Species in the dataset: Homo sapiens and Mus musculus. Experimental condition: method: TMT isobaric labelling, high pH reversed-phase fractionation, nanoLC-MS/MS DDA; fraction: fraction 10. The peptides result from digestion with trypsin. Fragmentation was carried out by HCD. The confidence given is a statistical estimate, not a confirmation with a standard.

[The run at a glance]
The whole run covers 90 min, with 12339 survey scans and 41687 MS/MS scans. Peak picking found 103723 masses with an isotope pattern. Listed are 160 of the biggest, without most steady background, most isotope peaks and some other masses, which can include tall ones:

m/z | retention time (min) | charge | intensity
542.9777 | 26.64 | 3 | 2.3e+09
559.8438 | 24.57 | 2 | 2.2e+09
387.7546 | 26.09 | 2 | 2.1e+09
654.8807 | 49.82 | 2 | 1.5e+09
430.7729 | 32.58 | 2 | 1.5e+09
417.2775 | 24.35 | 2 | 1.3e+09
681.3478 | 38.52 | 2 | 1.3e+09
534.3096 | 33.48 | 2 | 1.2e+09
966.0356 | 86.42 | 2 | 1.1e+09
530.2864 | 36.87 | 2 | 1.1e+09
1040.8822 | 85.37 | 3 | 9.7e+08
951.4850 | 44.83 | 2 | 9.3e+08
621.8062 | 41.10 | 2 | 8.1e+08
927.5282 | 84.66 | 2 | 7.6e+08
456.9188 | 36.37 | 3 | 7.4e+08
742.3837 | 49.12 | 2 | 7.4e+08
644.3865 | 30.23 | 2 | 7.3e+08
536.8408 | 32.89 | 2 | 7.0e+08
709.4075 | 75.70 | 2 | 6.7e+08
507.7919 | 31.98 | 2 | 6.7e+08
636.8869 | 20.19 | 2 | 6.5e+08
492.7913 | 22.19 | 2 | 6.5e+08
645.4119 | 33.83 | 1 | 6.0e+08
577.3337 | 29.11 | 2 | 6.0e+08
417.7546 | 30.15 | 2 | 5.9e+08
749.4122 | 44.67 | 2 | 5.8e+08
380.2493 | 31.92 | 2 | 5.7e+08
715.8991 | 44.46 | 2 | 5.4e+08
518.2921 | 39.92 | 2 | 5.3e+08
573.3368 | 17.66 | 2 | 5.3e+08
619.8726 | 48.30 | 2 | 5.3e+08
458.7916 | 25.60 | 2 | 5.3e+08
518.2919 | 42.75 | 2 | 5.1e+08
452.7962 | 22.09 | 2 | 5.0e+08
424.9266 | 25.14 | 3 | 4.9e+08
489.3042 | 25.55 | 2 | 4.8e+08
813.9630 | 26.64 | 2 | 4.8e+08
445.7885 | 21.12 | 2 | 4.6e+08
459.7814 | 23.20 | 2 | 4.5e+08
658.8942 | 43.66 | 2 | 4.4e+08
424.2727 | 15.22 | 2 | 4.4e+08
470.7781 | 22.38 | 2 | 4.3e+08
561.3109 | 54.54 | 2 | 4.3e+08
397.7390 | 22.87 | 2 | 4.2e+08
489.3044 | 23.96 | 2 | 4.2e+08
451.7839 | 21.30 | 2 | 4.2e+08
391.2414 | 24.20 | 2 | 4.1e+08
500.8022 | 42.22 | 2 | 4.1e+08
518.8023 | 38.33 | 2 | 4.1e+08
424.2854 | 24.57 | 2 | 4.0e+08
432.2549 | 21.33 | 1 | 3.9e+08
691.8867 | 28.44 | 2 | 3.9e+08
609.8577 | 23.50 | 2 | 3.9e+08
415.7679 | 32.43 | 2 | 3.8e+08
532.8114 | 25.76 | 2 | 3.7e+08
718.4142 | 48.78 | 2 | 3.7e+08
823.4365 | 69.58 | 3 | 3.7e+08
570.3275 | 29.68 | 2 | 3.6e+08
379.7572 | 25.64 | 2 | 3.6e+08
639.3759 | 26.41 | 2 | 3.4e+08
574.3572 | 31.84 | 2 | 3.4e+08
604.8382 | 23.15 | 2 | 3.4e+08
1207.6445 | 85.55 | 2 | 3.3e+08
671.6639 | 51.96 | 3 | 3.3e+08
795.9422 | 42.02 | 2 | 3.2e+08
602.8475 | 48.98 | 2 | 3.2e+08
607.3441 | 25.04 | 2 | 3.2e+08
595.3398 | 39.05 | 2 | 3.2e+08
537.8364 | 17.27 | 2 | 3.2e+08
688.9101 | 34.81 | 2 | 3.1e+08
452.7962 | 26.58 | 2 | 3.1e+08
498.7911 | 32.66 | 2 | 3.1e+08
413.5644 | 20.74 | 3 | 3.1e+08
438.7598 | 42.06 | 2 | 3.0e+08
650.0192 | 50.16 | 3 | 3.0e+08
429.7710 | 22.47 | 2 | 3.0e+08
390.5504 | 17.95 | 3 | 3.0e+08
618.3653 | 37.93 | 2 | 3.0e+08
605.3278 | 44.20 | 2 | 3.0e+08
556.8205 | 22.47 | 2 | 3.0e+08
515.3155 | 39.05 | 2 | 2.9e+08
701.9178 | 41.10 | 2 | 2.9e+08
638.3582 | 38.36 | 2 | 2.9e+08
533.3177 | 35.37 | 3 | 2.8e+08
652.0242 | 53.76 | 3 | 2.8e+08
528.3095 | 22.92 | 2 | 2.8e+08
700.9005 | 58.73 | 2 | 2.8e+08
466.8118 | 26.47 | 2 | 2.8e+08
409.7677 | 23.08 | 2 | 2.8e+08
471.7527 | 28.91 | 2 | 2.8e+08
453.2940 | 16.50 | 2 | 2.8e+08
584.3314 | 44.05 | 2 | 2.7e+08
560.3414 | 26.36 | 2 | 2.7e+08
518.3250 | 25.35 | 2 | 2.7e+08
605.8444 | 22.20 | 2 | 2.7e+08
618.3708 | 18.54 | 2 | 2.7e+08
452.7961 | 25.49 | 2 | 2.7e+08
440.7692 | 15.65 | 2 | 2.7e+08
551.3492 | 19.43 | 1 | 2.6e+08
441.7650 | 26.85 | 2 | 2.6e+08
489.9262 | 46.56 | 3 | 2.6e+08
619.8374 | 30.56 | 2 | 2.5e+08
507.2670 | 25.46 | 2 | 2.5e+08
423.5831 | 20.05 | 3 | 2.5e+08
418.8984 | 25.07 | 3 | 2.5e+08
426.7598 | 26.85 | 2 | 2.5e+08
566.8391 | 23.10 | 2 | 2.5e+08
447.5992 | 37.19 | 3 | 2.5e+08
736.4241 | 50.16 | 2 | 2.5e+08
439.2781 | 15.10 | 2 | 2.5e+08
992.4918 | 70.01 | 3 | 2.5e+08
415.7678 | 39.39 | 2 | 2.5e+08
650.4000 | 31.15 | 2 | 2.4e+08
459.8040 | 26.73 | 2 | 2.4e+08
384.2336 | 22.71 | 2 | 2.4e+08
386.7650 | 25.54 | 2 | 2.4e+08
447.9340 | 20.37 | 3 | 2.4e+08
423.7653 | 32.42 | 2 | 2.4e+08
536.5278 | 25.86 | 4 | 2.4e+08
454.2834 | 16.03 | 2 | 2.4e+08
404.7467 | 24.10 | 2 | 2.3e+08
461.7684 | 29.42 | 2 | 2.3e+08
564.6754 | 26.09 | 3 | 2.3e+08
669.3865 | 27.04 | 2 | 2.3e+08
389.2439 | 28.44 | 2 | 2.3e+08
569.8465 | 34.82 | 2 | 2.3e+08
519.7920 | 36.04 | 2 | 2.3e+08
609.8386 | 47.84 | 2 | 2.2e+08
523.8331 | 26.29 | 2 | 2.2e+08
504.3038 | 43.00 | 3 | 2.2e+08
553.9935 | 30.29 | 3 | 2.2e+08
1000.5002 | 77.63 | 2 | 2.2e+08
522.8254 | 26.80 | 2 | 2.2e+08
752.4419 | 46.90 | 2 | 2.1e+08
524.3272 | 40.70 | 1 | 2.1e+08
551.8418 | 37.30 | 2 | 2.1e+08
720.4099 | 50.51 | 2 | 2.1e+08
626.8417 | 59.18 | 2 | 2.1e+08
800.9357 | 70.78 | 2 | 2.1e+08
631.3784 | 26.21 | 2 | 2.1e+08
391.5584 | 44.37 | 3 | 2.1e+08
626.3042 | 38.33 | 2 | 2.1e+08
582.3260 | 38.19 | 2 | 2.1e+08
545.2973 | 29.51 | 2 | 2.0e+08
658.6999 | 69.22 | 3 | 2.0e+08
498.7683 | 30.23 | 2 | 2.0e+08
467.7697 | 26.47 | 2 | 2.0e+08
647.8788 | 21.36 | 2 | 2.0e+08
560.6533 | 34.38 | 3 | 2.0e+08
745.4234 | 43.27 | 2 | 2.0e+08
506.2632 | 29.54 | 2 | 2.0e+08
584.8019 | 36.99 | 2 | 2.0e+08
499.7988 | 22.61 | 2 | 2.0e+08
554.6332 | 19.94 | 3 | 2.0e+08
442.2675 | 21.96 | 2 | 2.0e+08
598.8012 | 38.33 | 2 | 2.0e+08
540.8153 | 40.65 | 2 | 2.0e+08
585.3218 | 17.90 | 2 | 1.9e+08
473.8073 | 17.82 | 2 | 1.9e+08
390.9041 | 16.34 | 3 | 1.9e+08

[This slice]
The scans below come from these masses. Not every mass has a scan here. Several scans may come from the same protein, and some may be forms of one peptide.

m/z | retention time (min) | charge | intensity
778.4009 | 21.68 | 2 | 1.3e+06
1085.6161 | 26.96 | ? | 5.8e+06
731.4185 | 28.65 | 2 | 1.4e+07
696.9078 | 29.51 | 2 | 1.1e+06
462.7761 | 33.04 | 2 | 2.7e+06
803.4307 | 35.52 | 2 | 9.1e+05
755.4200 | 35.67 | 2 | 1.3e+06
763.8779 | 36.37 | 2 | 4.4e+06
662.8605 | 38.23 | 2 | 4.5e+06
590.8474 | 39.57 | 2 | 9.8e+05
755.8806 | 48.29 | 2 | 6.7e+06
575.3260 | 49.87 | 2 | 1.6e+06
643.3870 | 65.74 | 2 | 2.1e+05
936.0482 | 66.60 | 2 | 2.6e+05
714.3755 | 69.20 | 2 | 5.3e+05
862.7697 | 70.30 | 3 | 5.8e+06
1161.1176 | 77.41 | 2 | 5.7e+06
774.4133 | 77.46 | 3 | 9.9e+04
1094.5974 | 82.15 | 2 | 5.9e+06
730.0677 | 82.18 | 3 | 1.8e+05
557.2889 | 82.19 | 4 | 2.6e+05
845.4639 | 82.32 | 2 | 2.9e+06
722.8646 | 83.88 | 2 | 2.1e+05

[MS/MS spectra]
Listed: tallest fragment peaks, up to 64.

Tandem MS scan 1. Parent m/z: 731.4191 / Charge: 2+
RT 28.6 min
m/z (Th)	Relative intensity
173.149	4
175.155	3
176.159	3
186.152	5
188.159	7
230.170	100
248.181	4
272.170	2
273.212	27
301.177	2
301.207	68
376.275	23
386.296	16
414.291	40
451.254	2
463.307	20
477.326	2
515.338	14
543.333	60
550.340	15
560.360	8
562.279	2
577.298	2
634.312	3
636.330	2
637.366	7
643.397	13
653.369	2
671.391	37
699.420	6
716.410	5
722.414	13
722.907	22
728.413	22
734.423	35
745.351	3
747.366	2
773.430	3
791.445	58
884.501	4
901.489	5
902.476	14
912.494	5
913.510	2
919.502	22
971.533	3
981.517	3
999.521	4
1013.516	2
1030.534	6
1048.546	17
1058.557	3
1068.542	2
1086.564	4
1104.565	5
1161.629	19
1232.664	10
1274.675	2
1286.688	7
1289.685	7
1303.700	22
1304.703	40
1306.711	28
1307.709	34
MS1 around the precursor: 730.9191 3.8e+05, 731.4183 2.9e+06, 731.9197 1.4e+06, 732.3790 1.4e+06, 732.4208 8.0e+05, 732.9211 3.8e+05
Fragment annotation: 376.275 (y1), 463.307 (y2), 550.340 (y3), 637.366 (y4), 734.423 (y5), 791.445 (y6), 919.502 (y7), 1048.546 (y8), 1161.629 (y9), 301.207 (b1), 414.291 (b2), 543.333 (b3), 671.391 (b4), 728.413 (b5), 912.494 (b7), 999.521 (b8), 1086.564 (b9), 716.410 (y5-H2O), 773.430 (y6-H2O), 901.489 (y7-H2O), 902.476 (y7-NH3), 451.254 (y7-H2O²⁺), 1030.534 (y8-H2O), 981.517 (b8-H2O), 1068.542 (b9-H2O), 273.212 (a1), 386.296 (a2), 515.338 (a3), 643.397 (a4), 884.501 (a7), 971.533 (a8), 722.414 (prec-H2O²⁺), 722.907 (prec-NH3²⁺), 230.170 (whole tag)
Proposed peptide: [TMT6plex]-ALEQGPSSSK[TMT6plex]
Conf.: high, 99%
Protein: E3 ubiquitin-protein ligase UHRF1 (Uhrf1, Q8VDF2)

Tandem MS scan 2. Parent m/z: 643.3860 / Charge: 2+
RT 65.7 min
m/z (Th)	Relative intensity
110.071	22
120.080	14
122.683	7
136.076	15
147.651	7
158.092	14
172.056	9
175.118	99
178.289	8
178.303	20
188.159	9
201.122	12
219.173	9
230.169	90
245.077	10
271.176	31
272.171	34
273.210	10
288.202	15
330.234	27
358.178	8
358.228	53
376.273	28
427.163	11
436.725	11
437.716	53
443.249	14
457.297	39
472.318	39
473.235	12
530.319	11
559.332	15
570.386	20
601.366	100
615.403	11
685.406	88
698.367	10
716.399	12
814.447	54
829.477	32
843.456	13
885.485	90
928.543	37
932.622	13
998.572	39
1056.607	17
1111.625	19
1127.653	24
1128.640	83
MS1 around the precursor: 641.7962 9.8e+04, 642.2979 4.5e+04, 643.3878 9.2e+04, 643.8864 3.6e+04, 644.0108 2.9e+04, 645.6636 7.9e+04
Fragment annotation: 175.118 (y1), 288.202 (y2), 472.318 (y4), 601.366 (y5), 716.399 (y6), 829.477 (y7), 928.543 (y8), 358.228 (b1), 457.297 (b2), 570.386 (b3), 685.406 (b4), 814.447 (b5), 885.485 (b6), 998.572 (b7), 158.092 (y1-NH3), 271.176 (y2-NH3), 330.234 (a1), 245.077 (DE internal), 230.169 (whole tag)
Proposed peptide: [TMT6plex]-QVLDEALLR
Conf.: high, 99%
Protein: Mitochondrial mRNA pseudouridine synthase Rpusd3 (Rpusd3, Q14AI6)

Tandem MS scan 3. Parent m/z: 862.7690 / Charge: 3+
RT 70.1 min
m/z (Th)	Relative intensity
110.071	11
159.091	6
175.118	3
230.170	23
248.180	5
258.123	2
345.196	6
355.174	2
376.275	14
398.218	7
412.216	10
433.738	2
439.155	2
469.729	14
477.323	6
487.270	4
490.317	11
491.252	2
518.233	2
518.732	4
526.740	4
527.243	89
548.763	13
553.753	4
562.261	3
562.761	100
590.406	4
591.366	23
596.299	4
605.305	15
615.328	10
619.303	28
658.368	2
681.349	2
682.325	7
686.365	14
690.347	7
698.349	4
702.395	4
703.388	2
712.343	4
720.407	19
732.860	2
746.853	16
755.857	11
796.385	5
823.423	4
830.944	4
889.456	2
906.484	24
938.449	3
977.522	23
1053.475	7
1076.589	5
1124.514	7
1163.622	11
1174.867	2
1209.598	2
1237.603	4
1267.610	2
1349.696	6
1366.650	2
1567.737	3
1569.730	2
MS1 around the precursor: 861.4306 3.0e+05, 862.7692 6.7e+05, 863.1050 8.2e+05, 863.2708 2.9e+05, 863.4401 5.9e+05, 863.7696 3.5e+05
Fragment annotation: 376.275 (y1), 490.317 (y2), 591.366 (y3), 720.407 (y4), 906.484 (y5), 977.522 (y6), 1076.589 (y7), 1163.622 (y8), 1349.696 (y9), 487.270 (b2), 615.328 (b3), 686.365 (b4), 823.423 (b5), 412.216 (b5²⁺), 938.449 (b6), 469.729 (b6²⁺), 1053.475 (b7), 527.243 (b7²⁺), 1124.514 (b8), 562.761 (b8²⁺), 1237.603 (b9), 619.303 (b9²⁺), 712.343 (b10²⁺), 755.857 (b11²⁺), 702.395 (y4-H2O), 889.456 (y5-NH3), 518.233 (b7-H2O²⁺), 518.732 (b7-NH3²⁺), 553.753 (b8-H2O²⁺), 746.853 (b11-H2O²⁺), 796.385 (b12-H2O²⁺), 658.368 (a4), 1209.598 (a9), 258.123 (AW internal), 439.155 (AHDD internal), 110.071 (imm H), 159.091 (imm W), 230.170 (whole tag)
Proposed peptide: [TMT6plex]-QEQAHDDAIWSVAWETNK[TMT6plex]
Conf.: high, 99%
Protein: Superkiller complex protein 8 (Skic8, Q9ERF3)

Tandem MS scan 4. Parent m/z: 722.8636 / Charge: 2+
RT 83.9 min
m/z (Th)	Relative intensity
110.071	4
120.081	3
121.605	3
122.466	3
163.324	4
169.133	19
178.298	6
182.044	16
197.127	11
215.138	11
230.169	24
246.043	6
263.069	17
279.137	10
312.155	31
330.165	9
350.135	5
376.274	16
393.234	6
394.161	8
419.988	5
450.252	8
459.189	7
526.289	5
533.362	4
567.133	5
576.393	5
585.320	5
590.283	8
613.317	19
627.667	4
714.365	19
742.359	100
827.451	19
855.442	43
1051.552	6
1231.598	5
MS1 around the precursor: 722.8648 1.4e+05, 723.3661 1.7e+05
Fragment annotation: 279.137 (y2), 394.161 (y3), 590.283 (y5), 393.234 (b1), 450.252 (b2), 613.317 (b3), 742.359 (b4), 855.442 (b5), 1051.552 (b7), 215.138 (y2-CH4SO), 330.165 (y3-CH4SO), 585.320 (a3), 714.365 (a4), 827.451 (a5), 169.133 (PV-CO internal), 197.127 (PV internal), 263.069 (DM[Oxidation] internal), 312.155 (PVD internal), 350.135 (GYE internal), 459.189 (PVDM[Oxidation] internal), 230.169 (whole tag)
Proposed peptide: [TMT6plex]-YGYEIPVDM[Oxidation]L
Conf.: high, 99%
Protein: Proteasome subunit alpha type-6 (Psma6, Q9QUM9)

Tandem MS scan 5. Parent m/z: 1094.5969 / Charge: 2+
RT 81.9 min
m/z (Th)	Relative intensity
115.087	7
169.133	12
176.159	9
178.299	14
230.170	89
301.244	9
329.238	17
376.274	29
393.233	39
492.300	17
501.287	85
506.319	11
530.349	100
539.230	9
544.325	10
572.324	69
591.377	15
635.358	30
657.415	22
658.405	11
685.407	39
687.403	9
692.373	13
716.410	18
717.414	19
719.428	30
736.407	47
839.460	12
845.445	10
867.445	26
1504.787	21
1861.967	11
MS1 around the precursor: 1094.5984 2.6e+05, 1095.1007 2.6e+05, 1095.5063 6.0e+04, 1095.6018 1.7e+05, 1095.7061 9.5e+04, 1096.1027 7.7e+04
Fragment annotation: 376.274 (y1), 530.349 (y3), 716.410 (y5), 845.445 (y6), 329.238 (b1), 501.287 (b3), 572.324 (b4), 685.407 (b5), 301.244 (a1), 544.325 (a4), 657.415 (a5), 230.170 (whole tag)
Proposed peptide: [TMT6plex]-VGDAIPSVEVFEGEPGK[TMT6plex]
Conf.: high, 99%
Protein: Peroxiredoxin-5, mitochondrial (Prdx5, P99029)

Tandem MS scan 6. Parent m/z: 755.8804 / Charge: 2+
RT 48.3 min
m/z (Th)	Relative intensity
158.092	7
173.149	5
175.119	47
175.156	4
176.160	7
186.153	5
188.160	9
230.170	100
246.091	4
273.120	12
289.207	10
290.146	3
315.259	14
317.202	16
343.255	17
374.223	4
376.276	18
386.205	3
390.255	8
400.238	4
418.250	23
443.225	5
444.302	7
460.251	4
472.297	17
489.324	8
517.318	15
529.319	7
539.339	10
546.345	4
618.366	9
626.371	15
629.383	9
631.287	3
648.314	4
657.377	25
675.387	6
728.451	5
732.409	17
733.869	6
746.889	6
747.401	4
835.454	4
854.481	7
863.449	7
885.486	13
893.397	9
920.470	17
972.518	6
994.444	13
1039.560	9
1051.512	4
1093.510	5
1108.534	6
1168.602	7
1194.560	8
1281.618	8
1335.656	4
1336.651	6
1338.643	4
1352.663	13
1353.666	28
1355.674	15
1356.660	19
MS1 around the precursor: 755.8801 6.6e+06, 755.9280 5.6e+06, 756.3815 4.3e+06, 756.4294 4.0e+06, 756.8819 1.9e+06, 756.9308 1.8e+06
Fragment annotation: 175.119 (y1), 290.146 (y2), 460.251 (y4), 648.314 (y6), 893.397 (y9), 994.444 (y10), 1093.510 (y11), 1194.560 (y12), 317.202 (b1), 418.250 (b2), 517.318 (b3), 618.366 (b4), 675.387 (b5), 732.409 (b6), 863.449 (b7), 920.470 (b8), 1051.512 (b9), 1108.534 (b10), 1336.651 (b12), 158.092 (y1-NH3), 273.120 (y2-NH3), 386.205 (y3-NH3), 443.225 (y4-NH3), 631.287 (y6-NH3), 400.238 (b2-H2O), 657.377 (b5-H2O), 289.207 (a1), 390.255 (a2), 489.324 (a3), 835.454 (a7), 246.091 (GGM internal), 230.170 (whole tag)
Proposed peptide: [TMT6plex]-STVTGGMGMGLDR
Conf.: high, 99%
Protein: Myelin expression factor 2 (Myef2, Q8C854)

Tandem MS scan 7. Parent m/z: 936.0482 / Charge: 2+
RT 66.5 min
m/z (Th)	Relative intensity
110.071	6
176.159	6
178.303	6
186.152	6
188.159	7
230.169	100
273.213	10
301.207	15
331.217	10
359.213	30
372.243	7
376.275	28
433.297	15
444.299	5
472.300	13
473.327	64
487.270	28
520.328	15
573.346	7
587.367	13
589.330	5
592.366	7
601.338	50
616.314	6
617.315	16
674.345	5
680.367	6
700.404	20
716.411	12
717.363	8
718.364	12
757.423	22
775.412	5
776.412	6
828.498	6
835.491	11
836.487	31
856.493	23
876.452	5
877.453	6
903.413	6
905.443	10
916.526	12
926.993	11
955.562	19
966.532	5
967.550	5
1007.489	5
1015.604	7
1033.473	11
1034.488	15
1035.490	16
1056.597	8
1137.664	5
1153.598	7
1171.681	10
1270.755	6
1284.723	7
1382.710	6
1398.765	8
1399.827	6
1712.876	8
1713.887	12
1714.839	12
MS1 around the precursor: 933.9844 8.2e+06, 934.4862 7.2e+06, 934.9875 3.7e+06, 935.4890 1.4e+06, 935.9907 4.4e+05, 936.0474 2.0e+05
Fragment annotation: 376.275 (y1), 473.327 (y2), 587.367 (y3), 716.411 (y4), 916.526 (y6), 1015.604 (y7), 1171.681 (y9), 1270.755 (y10), 359.213 (b1), 472.300 (b2), 601.338 (b3), 700.404 (b4), 757.423 (b5), 856.493 (b6), 955.562 (b7), 1056.597 (b8), 1284.723 (b10), 1398.765 (b11), 1137.664 (b9-H2O), 331.217 (a1), 444.299 (a2), 573.346 (a3), 828.498 (a6), 230.169 (whole tag)
Proposed peptide: [TMT6plex]-EIEVGVVTVENPK[TMT6plex]
Conf.: high, 99%
Protein: Proteasome subunit alpha type-6 (Psma6, Q9QUM9)

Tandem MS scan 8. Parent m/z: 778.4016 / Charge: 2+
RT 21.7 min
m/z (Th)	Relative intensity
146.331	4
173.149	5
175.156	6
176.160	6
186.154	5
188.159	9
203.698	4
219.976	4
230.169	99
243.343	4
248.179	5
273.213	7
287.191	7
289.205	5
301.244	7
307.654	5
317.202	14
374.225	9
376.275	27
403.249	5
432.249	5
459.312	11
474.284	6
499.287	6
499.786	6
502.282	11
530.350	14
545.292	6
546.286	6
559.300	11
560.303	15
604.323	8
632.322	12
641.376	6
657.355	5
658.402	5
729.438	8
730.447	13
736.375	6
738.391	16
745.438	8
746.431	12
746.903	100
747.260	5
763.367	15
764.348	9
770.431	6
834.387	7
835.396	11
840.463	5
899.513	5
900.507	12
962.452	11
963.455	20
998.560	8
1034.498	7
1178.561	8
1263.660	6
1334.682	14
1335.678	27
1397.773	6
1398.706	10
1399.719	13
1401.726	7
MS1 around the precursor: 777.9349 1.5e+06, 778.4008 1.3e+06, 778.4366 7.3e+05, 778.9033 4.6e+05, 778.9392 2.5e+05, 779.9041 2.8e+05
Fragment annotation: 376.275 (y1), 317.202 (b1), 545.292 (b3), 632.322 (b4), 763.367 (b5), 834.387 (b6), 962.452 (b7), 459.312 (y2-CH4SO), 530.350 (y3-CH4SO), 289.205 (a1), 403.249 (a2), 604.323 (a4), 230.169 (whole tag)
Proposed peptide: [TMT6plex]-SNNSMAQAM[Oxidation]K[TMT6plex]
Conf.: fairly high, 90%
Protein: Charged multivesicular body protein 2a (Chmp2a, Q9DB34)
Likely interfering peptide: [TMT6plex]-GSQGPPGPTGNK[TMT6plex], charge 2, m/z 777.94; its peaks: 374.225 (b2), 502.282 (b3), 559.300 (b4), 745.438 (y5), 899.513 (y7)

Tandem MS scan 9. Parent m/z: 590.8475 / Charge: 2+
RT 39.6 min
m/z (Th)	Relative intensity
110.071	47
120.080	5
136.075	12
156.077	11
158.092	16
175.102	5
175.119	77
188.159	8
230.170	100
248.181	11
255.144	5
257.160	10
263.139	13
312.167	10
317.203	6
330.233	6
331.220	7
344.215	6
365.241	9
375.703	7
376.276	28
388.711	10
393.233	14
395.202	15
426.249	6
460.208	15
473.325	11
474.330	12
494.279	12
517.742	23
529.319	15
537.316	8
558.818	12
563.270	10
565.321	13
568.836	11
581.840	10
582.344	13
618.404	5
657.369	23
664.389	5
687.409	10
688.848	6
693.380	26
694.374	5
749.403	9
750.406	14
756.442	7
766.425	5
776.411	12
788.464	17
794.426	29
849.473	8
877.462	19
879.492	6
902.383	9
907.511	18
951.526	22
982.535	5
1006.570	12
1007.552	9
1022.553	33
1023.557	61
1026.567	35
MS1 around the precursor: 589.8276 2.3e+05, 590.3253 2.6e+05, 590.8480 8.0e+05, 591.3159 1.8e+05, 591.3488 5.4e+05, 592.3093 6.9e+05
Fragment annotation: 175.119 (y1), 687.409 (y6), 344.215 (y6²⁺), 788.464 (y7), 393.233 (b1), 494.279 (b2), 565.321 (b3), 693.380 (b4), 794.426 (b5), 907.511 (b6), 1006.570 (b7), 158.092 (y1-NH3), 257.160 (y2-NH3), 776.411 (b5-H2O), 365.241 (a1), 537.316 (a3), 766.425 (a5), 581.840 (prec-H2O²⁺), 582.344 (prec-NH3²⁺), 136.075 (imm Y), 230.170 (whole tag)
Proposed peptide: [TMT6plex]-YTAQTLVR
Conf.: high, 99%
Protein: Interleukin enhancer-binding factor 2 (Ilf2, Q9CXY6)

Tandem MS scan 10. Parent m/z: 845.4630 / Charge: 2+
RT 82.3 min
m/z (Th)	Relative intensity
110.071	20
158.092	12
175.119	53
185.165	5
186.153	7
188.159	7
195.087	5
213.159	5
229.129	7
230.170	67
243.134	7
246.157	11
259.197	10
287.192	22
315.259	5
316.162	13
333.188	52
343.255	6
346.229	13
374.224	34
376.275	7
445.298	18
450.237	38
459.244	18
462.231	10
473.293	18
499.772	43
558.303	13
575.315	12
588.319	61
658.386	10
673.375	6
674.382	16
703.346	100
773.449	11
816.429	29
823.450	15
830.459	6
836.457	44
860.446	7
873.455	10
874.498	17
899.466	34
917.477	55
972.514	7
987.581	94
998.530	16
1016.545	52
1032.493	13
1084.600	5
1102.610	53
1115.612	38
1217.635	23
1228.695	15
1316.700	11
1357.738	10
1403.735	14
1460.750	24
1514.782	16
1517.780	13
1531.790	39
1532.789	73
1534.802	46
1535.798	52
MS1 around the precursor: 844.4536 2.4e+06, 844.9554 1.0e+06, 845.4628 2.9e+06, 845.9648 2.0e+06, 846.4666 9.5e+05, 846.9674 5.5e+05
Fragment annotation: 175.119 (y1), 246.157 (y2), 333.188 (y3), 462.231 (y4), 575.315 (y5), 674.382 (y6), 773.449 (y7), 874.498 (y8), 987.581 (y9), 1102.610 (y10), 1217.635 (y11), 1316.700 (y12), 1403.735 (y13), 287.192 (b1), 374.224 (b2), 473.293 (b3), 588.319 (b4), 703.346 (b5), 816.429 (b6), 917.477 (b7), 1016.545 (b8), 1115.612 (b9), 1228.695 (b10), 1357.738 (b11), 158.092 (y1-NH3), 229.129 (y2-NH3), 316.162 (y3-NH3), 1084.600 (y10-H2O), 899.466 (b7-H2O), 998.530 (b8-H2O), 259.197 (a1), 346.229 (a2), 445.298 (a3), 836.457 (prec-H2O²⁺), 185.165 (VL-CO internal), 213.159 (VL internal), 243.134 (LE internal), 230.170 (whole tag)
Proposed peptide: [TMT6plex]-GSVDDLTVVLESAR
Conf.: high, 99%
Protein: URB2 ribosome biogenesis 2 homolog (S. cerevisiae) (Urb2, E9Q7L1)

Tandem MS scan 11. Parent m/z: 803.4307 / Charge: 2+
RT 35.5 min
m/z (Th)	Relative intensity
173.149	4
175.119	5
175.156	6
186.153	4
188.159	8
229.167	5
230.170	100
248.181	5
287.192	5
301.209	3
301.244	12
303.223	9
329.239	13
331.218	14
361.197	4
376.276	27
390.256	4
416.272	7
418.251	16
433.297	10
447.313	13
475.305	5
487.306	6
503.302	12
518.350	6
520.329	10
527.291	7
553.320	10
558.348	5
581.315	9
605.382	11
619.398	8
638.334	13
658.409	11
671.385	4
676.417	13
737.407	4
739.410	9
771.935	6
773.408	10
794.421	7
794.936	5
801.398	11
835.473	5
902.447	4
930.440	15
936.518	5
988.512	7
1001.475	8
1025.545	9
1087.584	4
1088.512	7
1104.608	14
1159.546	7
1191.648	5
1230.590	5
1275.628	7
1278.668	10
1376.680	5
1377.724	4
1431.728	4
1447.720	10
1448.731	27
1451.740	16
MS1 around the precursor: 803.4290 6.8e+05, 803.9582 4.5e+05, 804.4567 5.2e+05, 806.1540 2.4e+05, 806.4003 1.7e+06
Fragment annotation: 376.276 (y1), 447.313 (y2), 518.350 (y3), 605.382 (y4), 676.417 (y5), 1025.545 (y8), 331.218 (b1), 418.251 (b2), 581.315 (b3), 638.334 (b4), 801.398 (b5), 930.440 (b6), 1001.475 (b7), 1088.512 (b8), 1159.546 (b9), 1230.590 (b10), 658.409 (y5-H2O), 303.223 (a1), 390.256 (a2), 553.320 (a3), 773.408 (a5), 902.447 (a6), 794.421 (prec-H2O²⁺), 230.170 (whole tag)
Proposed peptide: [TMT6plex]-TSYGYEASAAK[TMT6plex]
Conf.: high, 99%
Protein: Serine-rich coiled-coil domain-containing protein 1 (Ccser1, Q8C0C4)
Likely interfering peptide: [TMT6plex]-VSSPATSEVSGK[TMT6plex], charge 2, m/z 803.96; its peaks: 416.272 (b2), 433.297 (y2), 503.302 (b3), 520.329 (y3), 619.398 (y4), 835.473 (y6), 936.518 (y7), 988.512 (b8), 1087.584 (b9), 1104.608 (y9), 1191.648 (y10), 1278.668 (y11)

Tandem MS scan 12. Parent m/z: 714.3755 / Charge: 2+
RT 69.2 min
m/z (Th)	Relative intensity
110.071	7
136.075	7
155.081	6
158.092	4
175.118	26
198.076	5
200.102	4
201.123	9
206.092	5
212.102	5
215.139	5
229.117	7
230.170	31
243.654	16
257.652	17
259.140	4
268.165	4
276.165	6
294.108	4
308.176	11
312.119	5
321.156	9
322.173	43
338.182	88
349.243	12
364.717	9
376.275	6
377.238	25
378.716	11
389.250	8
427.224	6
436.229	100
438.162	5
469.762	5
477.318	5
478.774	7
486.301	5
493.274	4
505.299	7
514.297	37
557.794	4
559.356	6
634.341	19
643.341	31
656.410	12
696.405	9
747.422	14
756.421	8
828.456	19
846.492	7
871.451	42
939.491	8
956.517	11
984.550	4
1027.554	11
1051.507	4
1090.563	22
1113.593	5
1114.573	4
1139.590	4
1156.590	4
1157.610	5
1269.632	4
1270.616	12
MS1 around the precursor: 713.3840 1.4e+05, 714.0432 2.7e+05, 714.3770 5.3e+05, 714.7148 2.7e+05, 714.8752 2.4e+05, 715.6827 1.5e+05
Fragment annotation: 175.118 (y1), 338.182 (y2), 1051.507 (y8), 377.238 (b1), 505.299 (b2), 634.341 (b3), 747.422 (b4), 846.492 (b5), 1090.563 (b7), 158.092 (y1-NH3), 321.156 (y2-NH3), 349.243 (a1), 136.075 (imm Y), 230.170 (whole tag)
Proposed peptide: [TMT6plex]-FQELVEDYR
Conf.: fairly high, 90%
Protein: Histone acetyltransferase type B catalytic subunit (Hat1, Q8BY71)

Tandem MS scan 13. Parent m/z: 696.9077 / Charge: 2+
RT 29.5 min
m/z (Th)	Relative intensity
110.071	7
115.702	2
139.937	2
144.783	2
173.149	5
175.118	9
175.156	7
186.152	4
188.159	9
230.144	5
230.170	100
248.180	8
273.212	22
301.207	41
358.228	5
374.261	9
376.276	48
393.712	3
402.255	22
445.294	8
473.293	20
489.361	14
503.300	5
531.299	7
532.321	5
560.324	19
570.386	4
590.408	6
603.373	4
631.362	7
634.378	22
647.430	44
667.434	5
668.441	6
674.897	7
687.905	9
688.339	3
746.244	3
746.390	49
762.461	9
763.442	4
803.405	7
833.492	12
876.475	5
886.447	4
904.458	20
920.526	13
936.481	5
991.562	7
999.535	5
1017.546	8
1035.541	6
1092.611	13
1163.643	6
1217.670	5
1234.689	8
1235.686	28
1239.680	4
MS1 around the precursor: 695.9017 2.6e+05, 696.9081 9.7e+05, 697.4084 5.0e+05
Fragment annotation: 376.276 (y1), 489.361 (y2), 590.408 (y3), 647.430 (y4), 762.461 (y5), 833.492 (y6), 920.526 (y7), 991.562 (y8), 1092.611 (y9), 301.207 (b1), 402.255 (b2), 473.293 (b3), 560.324 (b4), 631.362 (b5), 746.390 (b6), 803.405 (b7), 904.458 (b8), 1017.546 (b9), 886.447 (b8-H2O), 999.535 (b9-H2O), 273.212 (a1), 374.261 (a2), 445.294 (a3), 687.905 (prec-H2O²⁺), 230.170 (whole tag)
Proposed peptide: [TMT6plex]-ATASADGTIK[TMT6plex]
Conf.: high, 99%
Protein: Transducin beta-like protein 3 (Tbl3, Q8C4J7)

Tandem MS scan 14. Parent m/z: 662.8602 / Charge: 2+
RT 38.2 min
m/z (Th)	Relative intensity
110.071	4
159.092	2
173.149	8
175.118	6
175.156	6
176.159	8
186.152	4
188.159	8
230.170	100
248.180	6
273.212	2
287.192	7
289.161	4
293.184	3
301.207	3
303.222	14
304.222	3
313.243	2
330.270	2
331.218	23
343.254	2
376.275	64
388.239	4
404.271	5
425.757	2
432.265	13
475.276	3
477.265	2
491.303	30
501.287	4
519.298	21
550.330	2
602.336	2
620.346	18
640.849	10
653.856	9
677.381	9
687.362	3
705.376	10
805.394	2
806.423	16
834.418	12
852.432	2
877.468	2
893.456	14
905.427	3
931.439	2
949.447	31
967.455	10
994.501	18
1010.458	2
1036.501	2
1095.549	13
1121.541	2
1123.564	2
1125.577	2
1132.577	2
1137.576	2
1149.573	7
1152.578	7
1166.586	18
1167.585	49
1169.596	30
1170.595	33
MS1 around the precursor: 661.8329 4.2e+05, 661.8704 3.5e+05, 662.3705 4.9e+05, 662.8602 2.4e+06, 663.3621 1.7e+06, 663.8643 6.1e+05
Fragment annotation: 376.275 (y1), 491.303 (y2), 620.346 (y3), 806.423 (y4), 893.456 (y5), 994.501 (y6), 331.218 (b1), 432.265 (b2), 519.298 (b3), 705.376 (b4), 834.418 (b5), 949.447 (b6), 602.336 (y3-H2O), 501.287 (b3-H2O), 687.362 (b4-H2O), 931.439 (b6-H2O), 303.222 (a1), 404.271 (a2), 677.381 (a4), 653.856 (prec-H2O²⁺), 159.092 (imm W), 230.170 (whole tag)
Proposed peptide: [TMT6plex]-TTSWEDK[TMT6plex]
Conf.: high, 99%
Protein: URB2 ribosome biogenesis 2 homolog (S. cerevisiae) (Urb2, E9Q7L1)

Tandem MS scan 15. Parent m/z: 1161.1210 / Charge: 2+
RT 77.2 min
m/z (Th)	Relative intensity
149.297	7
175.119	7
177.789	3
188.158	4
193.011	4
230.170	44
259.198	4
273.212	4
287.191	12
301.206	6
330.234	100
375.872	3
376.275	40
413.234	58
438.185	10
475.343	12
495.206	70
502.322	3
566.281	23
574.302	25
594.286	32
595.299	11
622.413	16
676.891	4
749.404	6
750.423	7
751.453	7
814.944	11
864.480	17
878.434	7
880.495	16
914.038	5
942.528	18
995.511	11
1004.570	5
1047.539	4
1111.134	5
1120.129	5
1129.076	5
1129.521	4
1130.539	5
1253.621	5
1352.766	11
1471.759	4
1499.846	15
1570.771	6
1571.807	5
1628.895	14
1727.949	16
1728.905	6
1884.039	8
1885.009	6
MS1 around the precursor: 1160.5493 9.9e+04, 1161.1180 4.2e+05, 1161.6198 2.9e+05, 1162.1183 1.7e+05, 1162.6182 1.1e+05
Fragment annotation: 376.275 (y1), 475.343 (y2), 622.413 (y3), 751.453 (y4), 880.495 (y5), 995.511 (y6), 1352.766 (y7), 676.891 (y7²⁺), 1499.846 (y8), 750.423 (y8²⁺), 1628.895 (y9), 814.944 (y9²⁺), 1727.949 (y10), 864.480 (y10²⁺), 1884.039 (y12), 942.528 (y12²⁺), 287.191 (b1), 438.185 (b2), 495.206 (b3), 1570.771 (b10), 259.198 (a1), 749.404 (EFK[TMT6plex]D internal), 230.170 (whole tag)
Proposed peptide: [TMT6plex]-GC[Trioxidation]GVVEFK[TMT6plex]DEEFVK[TMT6plex]
Conf.: fairly high, 90%
Protein: Myelin expression factor 2 (Myef2, Q8C854)

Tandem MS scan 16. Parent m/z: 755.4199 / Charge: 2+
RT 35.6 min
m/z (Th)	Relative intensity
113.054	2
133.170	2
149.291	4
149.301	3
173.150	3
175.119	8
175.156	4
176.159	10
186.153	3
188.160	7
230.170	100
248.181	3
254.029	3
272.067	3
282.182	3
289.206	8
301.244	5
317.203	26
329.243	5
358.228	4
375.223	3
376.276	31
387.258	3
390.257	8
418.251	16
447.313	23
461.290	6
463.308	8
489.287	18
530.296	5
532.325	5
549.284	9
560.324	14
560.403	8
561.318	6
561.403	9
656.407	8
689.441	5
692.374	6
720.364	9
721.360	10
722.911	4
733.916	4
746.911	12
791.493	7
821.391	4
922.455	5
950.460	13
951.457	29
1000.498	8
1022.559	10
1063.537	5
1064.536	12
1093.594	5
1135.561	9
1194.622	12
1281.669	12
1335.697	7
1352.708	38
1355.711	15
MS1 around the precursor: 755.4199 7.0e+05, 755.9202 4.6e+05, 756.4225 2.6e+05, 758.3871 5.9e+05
Fragment annotation: 376.276 (y1), 447.313 (y2), 560.403 (y3), 689.441 (y4), 317.203 (b1), 418.251 (b2), 489.287 (b3), 560.324 (b4), 720.364 (b5), 821.391 (b6), 950.460 (b7), 1063.537 (b8), 289.206 (a1), 390.257 (a2), 461.290 (a3), 922.455 (a7), 746.911 (prec-NH3²⁺), 230.170 (whole tag)
Proposed peptide: [TMT6plex]-STAAC[Carbamidomethyl]TELAK[TMT6plex]
Conf.: high, 99%
Protein: Phosphoribosyl pyrophosphate synthase-associated protein 1 (Prpsap1, Q9D0M1)

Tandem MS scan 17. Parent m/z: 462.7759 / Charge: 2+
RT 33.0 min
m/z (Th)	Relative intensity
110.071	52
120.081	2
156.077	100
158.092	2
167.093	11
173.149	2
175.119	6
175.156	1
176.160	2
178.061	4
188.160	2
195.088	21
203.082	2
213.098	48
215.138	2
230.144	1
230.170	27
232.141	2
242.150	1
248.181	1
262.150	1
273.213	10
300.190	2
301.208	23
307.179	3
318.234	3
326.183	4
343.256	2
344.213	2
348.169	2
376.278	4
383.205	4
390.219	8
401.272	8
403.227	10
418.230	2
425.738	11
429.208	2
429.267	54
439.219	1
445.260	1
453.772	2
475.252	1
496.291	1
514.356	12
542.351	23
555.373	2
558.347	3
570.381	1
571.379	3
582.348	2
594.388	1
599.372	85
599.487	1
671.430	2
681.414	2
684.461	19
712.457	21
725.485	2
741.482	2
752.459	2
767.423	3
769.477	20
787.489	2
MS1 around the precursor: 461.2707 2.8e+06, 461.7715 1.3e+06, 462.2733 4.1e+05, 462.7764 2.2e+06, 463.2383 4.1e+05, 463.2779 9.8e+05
Fragment annotation: 156.077 (y1), 213.098 (y2), 326.183 (y3), 383.205 (y4), 496.291 (y5), 301.208 (b1), 429.267 (b2), 542.351 (b3), 599.372 (b4), 712.457 (b5), 769.477 (b6), 195.088 (y2-H2O), 582.348 (b4-NH3), 752.459 (b6-NH3), 273.213 (a1), 401.272 (a2), 514.356 (a3), 571.379 (a4), 684.461 (a5), 741.482 (a6), 453.772 (prec-H2O²⁺), 242.150 (QL internal), 110.071 (imm H), 230.170 (whole tag)
Proposed peptide: [TMT6plex]-AQLGLGH
Conf.: high, 99%
Protein: Nucleolar protein 56 (Nop56, Q9D6Z1)

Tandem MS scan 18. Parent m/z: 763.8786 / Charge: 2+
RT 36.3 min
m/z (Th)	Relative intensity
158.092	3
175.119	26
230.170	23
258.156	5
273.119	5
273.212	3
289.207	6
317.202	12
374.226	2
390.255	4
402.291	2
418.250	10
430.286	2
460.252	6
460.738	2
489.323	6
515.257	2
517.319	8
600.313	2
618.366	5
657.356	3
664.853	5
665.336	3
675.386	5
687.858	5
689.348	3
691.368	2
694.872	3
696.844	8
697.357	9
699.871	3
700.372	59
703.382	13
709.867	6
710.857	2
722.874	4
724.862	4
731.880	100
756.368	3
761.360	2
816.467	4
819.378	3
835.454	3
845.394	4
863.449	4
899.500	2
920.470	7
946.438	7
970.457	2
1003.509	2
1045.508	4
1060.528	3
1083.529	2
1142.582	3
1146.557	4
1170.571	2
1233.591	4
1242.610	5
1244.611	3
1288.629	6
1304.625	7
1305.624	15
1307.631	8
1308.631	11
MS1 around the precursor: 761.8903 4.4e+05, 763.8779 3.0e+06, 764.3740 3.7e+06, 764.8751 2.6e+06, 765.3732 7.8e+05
Against scan 6, this peptide measures about 16.00 Da heavier. The peaks in common include that scan's b2, b3, b4, b5, b7, b8, y1 and y4.
Fragment annotation: 175.119 (y1), 460.252 (y4), 317.202 (b1), 418.250 (b2), 517.319 (b3), 618.366 (b4), 675.386 (b5), 863.449 (b7), 920.470 (b8), 158.092 (y1-NH3), 273.119 (y2-NH3), 600.313 (y6-CH4SO), 845.394 (y9-CH4SO), 946.438 (y10-CH4SO), 1045.508 (y11-CH4SO), 1146.557 (y12-CH4SO), 1003.509 (b9-CH4SO), 1060.528 (b10-CH4SO), 289.207 (a1), 390.255 (a2), 489.323 (a3), 835.454 (a7), 731.880 (prec-CH4SO²⁺), 230.170 (whole tag)
Proposed peptide: [TMT6plex]-STVTGGMGM[Oxidation]GLDR
Conf.: high, 99%
Protein: Myelin expression factor 2 (Myef2, Q8C854)

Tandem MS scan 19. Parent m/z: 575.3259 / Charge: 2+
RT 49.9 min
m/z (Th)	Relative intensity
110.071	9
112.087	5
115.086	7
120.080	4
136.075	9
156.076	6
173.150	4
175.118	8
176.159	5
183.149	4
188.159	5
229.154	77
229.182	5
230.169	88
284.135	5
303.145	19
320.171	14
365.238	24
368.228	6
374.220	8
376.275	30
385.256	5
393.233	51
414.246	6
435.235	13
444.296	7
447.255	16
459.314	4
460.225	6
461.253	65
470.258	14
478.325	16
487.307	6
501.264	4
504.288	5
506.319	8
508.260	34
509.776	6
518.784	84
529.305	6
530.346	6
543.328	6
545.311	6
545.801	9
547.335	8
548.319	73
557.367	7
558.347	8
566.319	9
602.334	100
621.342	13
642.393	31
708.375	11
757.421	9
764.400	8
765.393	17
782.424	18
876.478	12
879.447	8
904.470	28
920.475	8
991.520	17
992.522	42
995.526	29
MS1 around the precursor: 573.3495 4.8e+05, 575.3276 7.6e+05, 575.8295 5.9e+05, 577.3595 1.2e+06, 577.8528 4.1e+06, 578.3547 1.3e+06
Fragment annotation: 229.154 (y2), 385.256 (y3), 529.305 (y5), 642.393 (y6), 757.421 (y7), 393.233 (b1), 508.260 (b2), 621.342 (b3), 708.375 (b4), 765.393 (b5), 461.253 (b6²⁺), 509.776 (b7²⁺), 368.228 (y3-NH3), 904.470 (b6-NH3), 501.264 (b7-NH3²⁺), 365.238 (a1), 566.319 (prec-H2O²⁺), 414.246 (LSGR internal), 112.087 (imm R-NH3), 136.075 (imm Y), 230.169 (whole tag)
Proposed peptide: [TMT6plex]-YDLSGRPL
Conf.: high, 99%
Protein: Myelin expression factor 2 (Myef2, Q8C854)

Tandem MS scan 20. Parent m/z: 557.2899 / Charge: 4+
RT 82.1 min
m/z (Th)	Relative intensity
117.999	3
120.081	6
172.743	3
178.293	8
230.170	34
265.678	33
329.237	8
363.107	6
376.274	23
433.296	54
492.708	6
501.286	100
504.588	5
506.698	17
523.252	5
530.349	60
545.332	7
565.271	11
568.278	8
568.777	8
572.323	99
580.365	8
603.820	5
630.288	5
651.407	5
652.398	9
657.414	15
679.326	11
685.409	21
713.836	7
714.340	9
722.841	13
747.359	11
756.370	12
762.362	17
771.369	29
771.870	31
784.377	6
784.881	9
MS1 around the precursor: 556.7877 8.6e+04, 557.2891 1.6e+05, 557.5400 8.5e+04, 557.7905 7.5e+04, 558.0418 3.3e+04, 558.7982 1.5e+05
Against scan 5, this peptide measures about 37.95 Da heavier. The peaks in common include that scan's b1, b3, b4, b5, y1 and y3.
Fragment annotation: 376.274 (y1), 433.296 (y2), 530.349 (y3), 265.678 (y3²⁺), 565.271 (y8²⁺), 679.326 (y10²⁺), 722.841 (y11²⁺), 771.369 (y12²⁺), 329.237 (b1), 501.286 (b3), 572.323 (b4), 685.409 (b5), 713.836 (y11-H2O²⁺), 762.362 (y12-H2O²⁺), 657.414 (a5), 120.081 (imm F), 230.170 (whole tag), 714.340 (y11-H2O²⁺ 13C), 771.870 (y12²⁺ 13C)
Proposed peptide: [TMT6plex]-VGDAIPSVEVFEGEPGK[TMT6plex] with a calcium ion in place of two protons (+37.947 Da) (unlocalised)
Conf.: fairly high, 90%
Protein: Peroxiredoxin-5, mitochondrial (Prdx5, P99029)

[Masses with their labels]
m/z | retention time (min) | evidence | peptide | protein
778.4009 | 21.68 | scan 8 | [TMT6plex]-SNNSMAQAM[Oxidation]K[TMT6plex] | Chmp2a
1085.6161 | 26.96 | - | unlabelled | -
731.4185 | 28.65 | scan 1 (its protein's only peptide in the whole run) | [TMT6plex]-ALEQGPSSSK[TMT6plex] | Uhrf1 (rests on one peptide)
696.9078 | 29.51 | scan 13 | [TMT6plex]-ATASADGTIK[TMT6plex] | Tbl3
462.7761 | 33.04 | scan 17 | [TMT6plex]-AQLGLGH | Nop56
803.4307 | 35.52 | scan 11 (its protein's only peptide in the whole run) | [TMT6plex]-TSYGYEASAAK[TMT6plex] | Ccser1 (rests on one peptide)
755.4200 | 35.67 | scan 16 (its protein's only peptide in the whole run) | [TMT6plex]-STAAC[Carbamidomethyl]TELAK[TMT6plex] | Prpsap1 (rests on one peptide)
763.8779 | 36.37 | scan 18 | [TMT6plex]-STVTGGMGM[Oxidation]GLDR | Myef2
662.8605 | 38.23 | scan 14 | [TMT6plex]-TTSWEDK[TMT6plex] | Urb2
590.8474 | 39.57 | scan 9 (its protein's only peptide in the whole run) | [TMT6plex]-YTAQTLVR | Ilf2 (rests on one peptide)
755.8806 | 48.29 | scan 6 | [TMT6plex]-STVTGGMGMGLDR | Myef2
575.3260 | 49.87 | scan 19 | [TMT6plex]-YDLSGRPL | Myef2
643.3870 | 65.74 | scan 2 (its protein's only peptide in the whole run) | [TMT6plex]-QVLDEALLR | Rpusd3 (rests on one peptide)
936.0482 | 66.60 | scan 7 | [TMT6plex]-EIEVGVVTVENPK[TMT6plex] | Psma6
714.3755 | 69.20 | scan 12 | [TMT6plex]-FQELVEDYR | Hat1
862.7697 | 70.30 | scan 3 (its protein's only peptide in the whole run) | [TMT6plex]-QEQAHDDAIWSVAWETNK[TMT6plex] | Skic8 (rests on one peptide)
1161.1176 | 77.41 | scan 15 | [TMT6plex]-GC[Trioxidation]GVVEFK[TMT6plex]DEEFVK[TMT6plex] | Myef2
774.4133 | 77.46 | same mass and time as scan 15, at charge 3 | [TMT6plex]-GC[Trioxidation]GVVEFK[TMT6plex]DEEFVK[TMT6plex] | Myef2
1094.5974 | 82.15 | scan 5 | [TMT6plex]-VGDAIPSVEVFEGEPGK[TMT6plex] | Prdx5
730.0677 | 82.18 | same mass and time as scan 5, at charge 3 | [TMT6plex]-VGDAIPSVEVFEGEPGK[TMT6plex] | Prdx5
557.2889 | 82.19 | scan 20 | [TMT6plex]-VGDAIPSVEVFEGEPGK[TMT6plex] with a calcium ion in place of two protons (+37.947 Da); the site is not settled | Prdx5
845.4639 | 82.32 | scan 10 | [TMT6plex]-GSVDDLTVVLESAR | Urb2
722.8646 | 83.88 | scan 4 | [TMT6plex]-YGYEIPVDM[Oxidation]L | Psma6

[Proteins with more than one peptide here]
- Scans 4 and 7: 2 peptides of Proteasome subunit alpha type-6 (Psma6, Q9QUM9). These scans cover residues 105-114 and 214-226 of its 246 residues.
- Scans 6, 15, 18 and 19: 3 peptides of Myelin expression factor 2 (Myef2, Q8C854). These scans cover residues 133-146, 155-162 and 458-470 of its 591 residues.
- Scans 10 and 14: 2 peptides of URB2 ribosome biogenesis 2 homolog (S. cerevisiae) (Urb2, E9Q7L1). These scans cover residues 16-22 and 1413-1426 of its 1524 residues.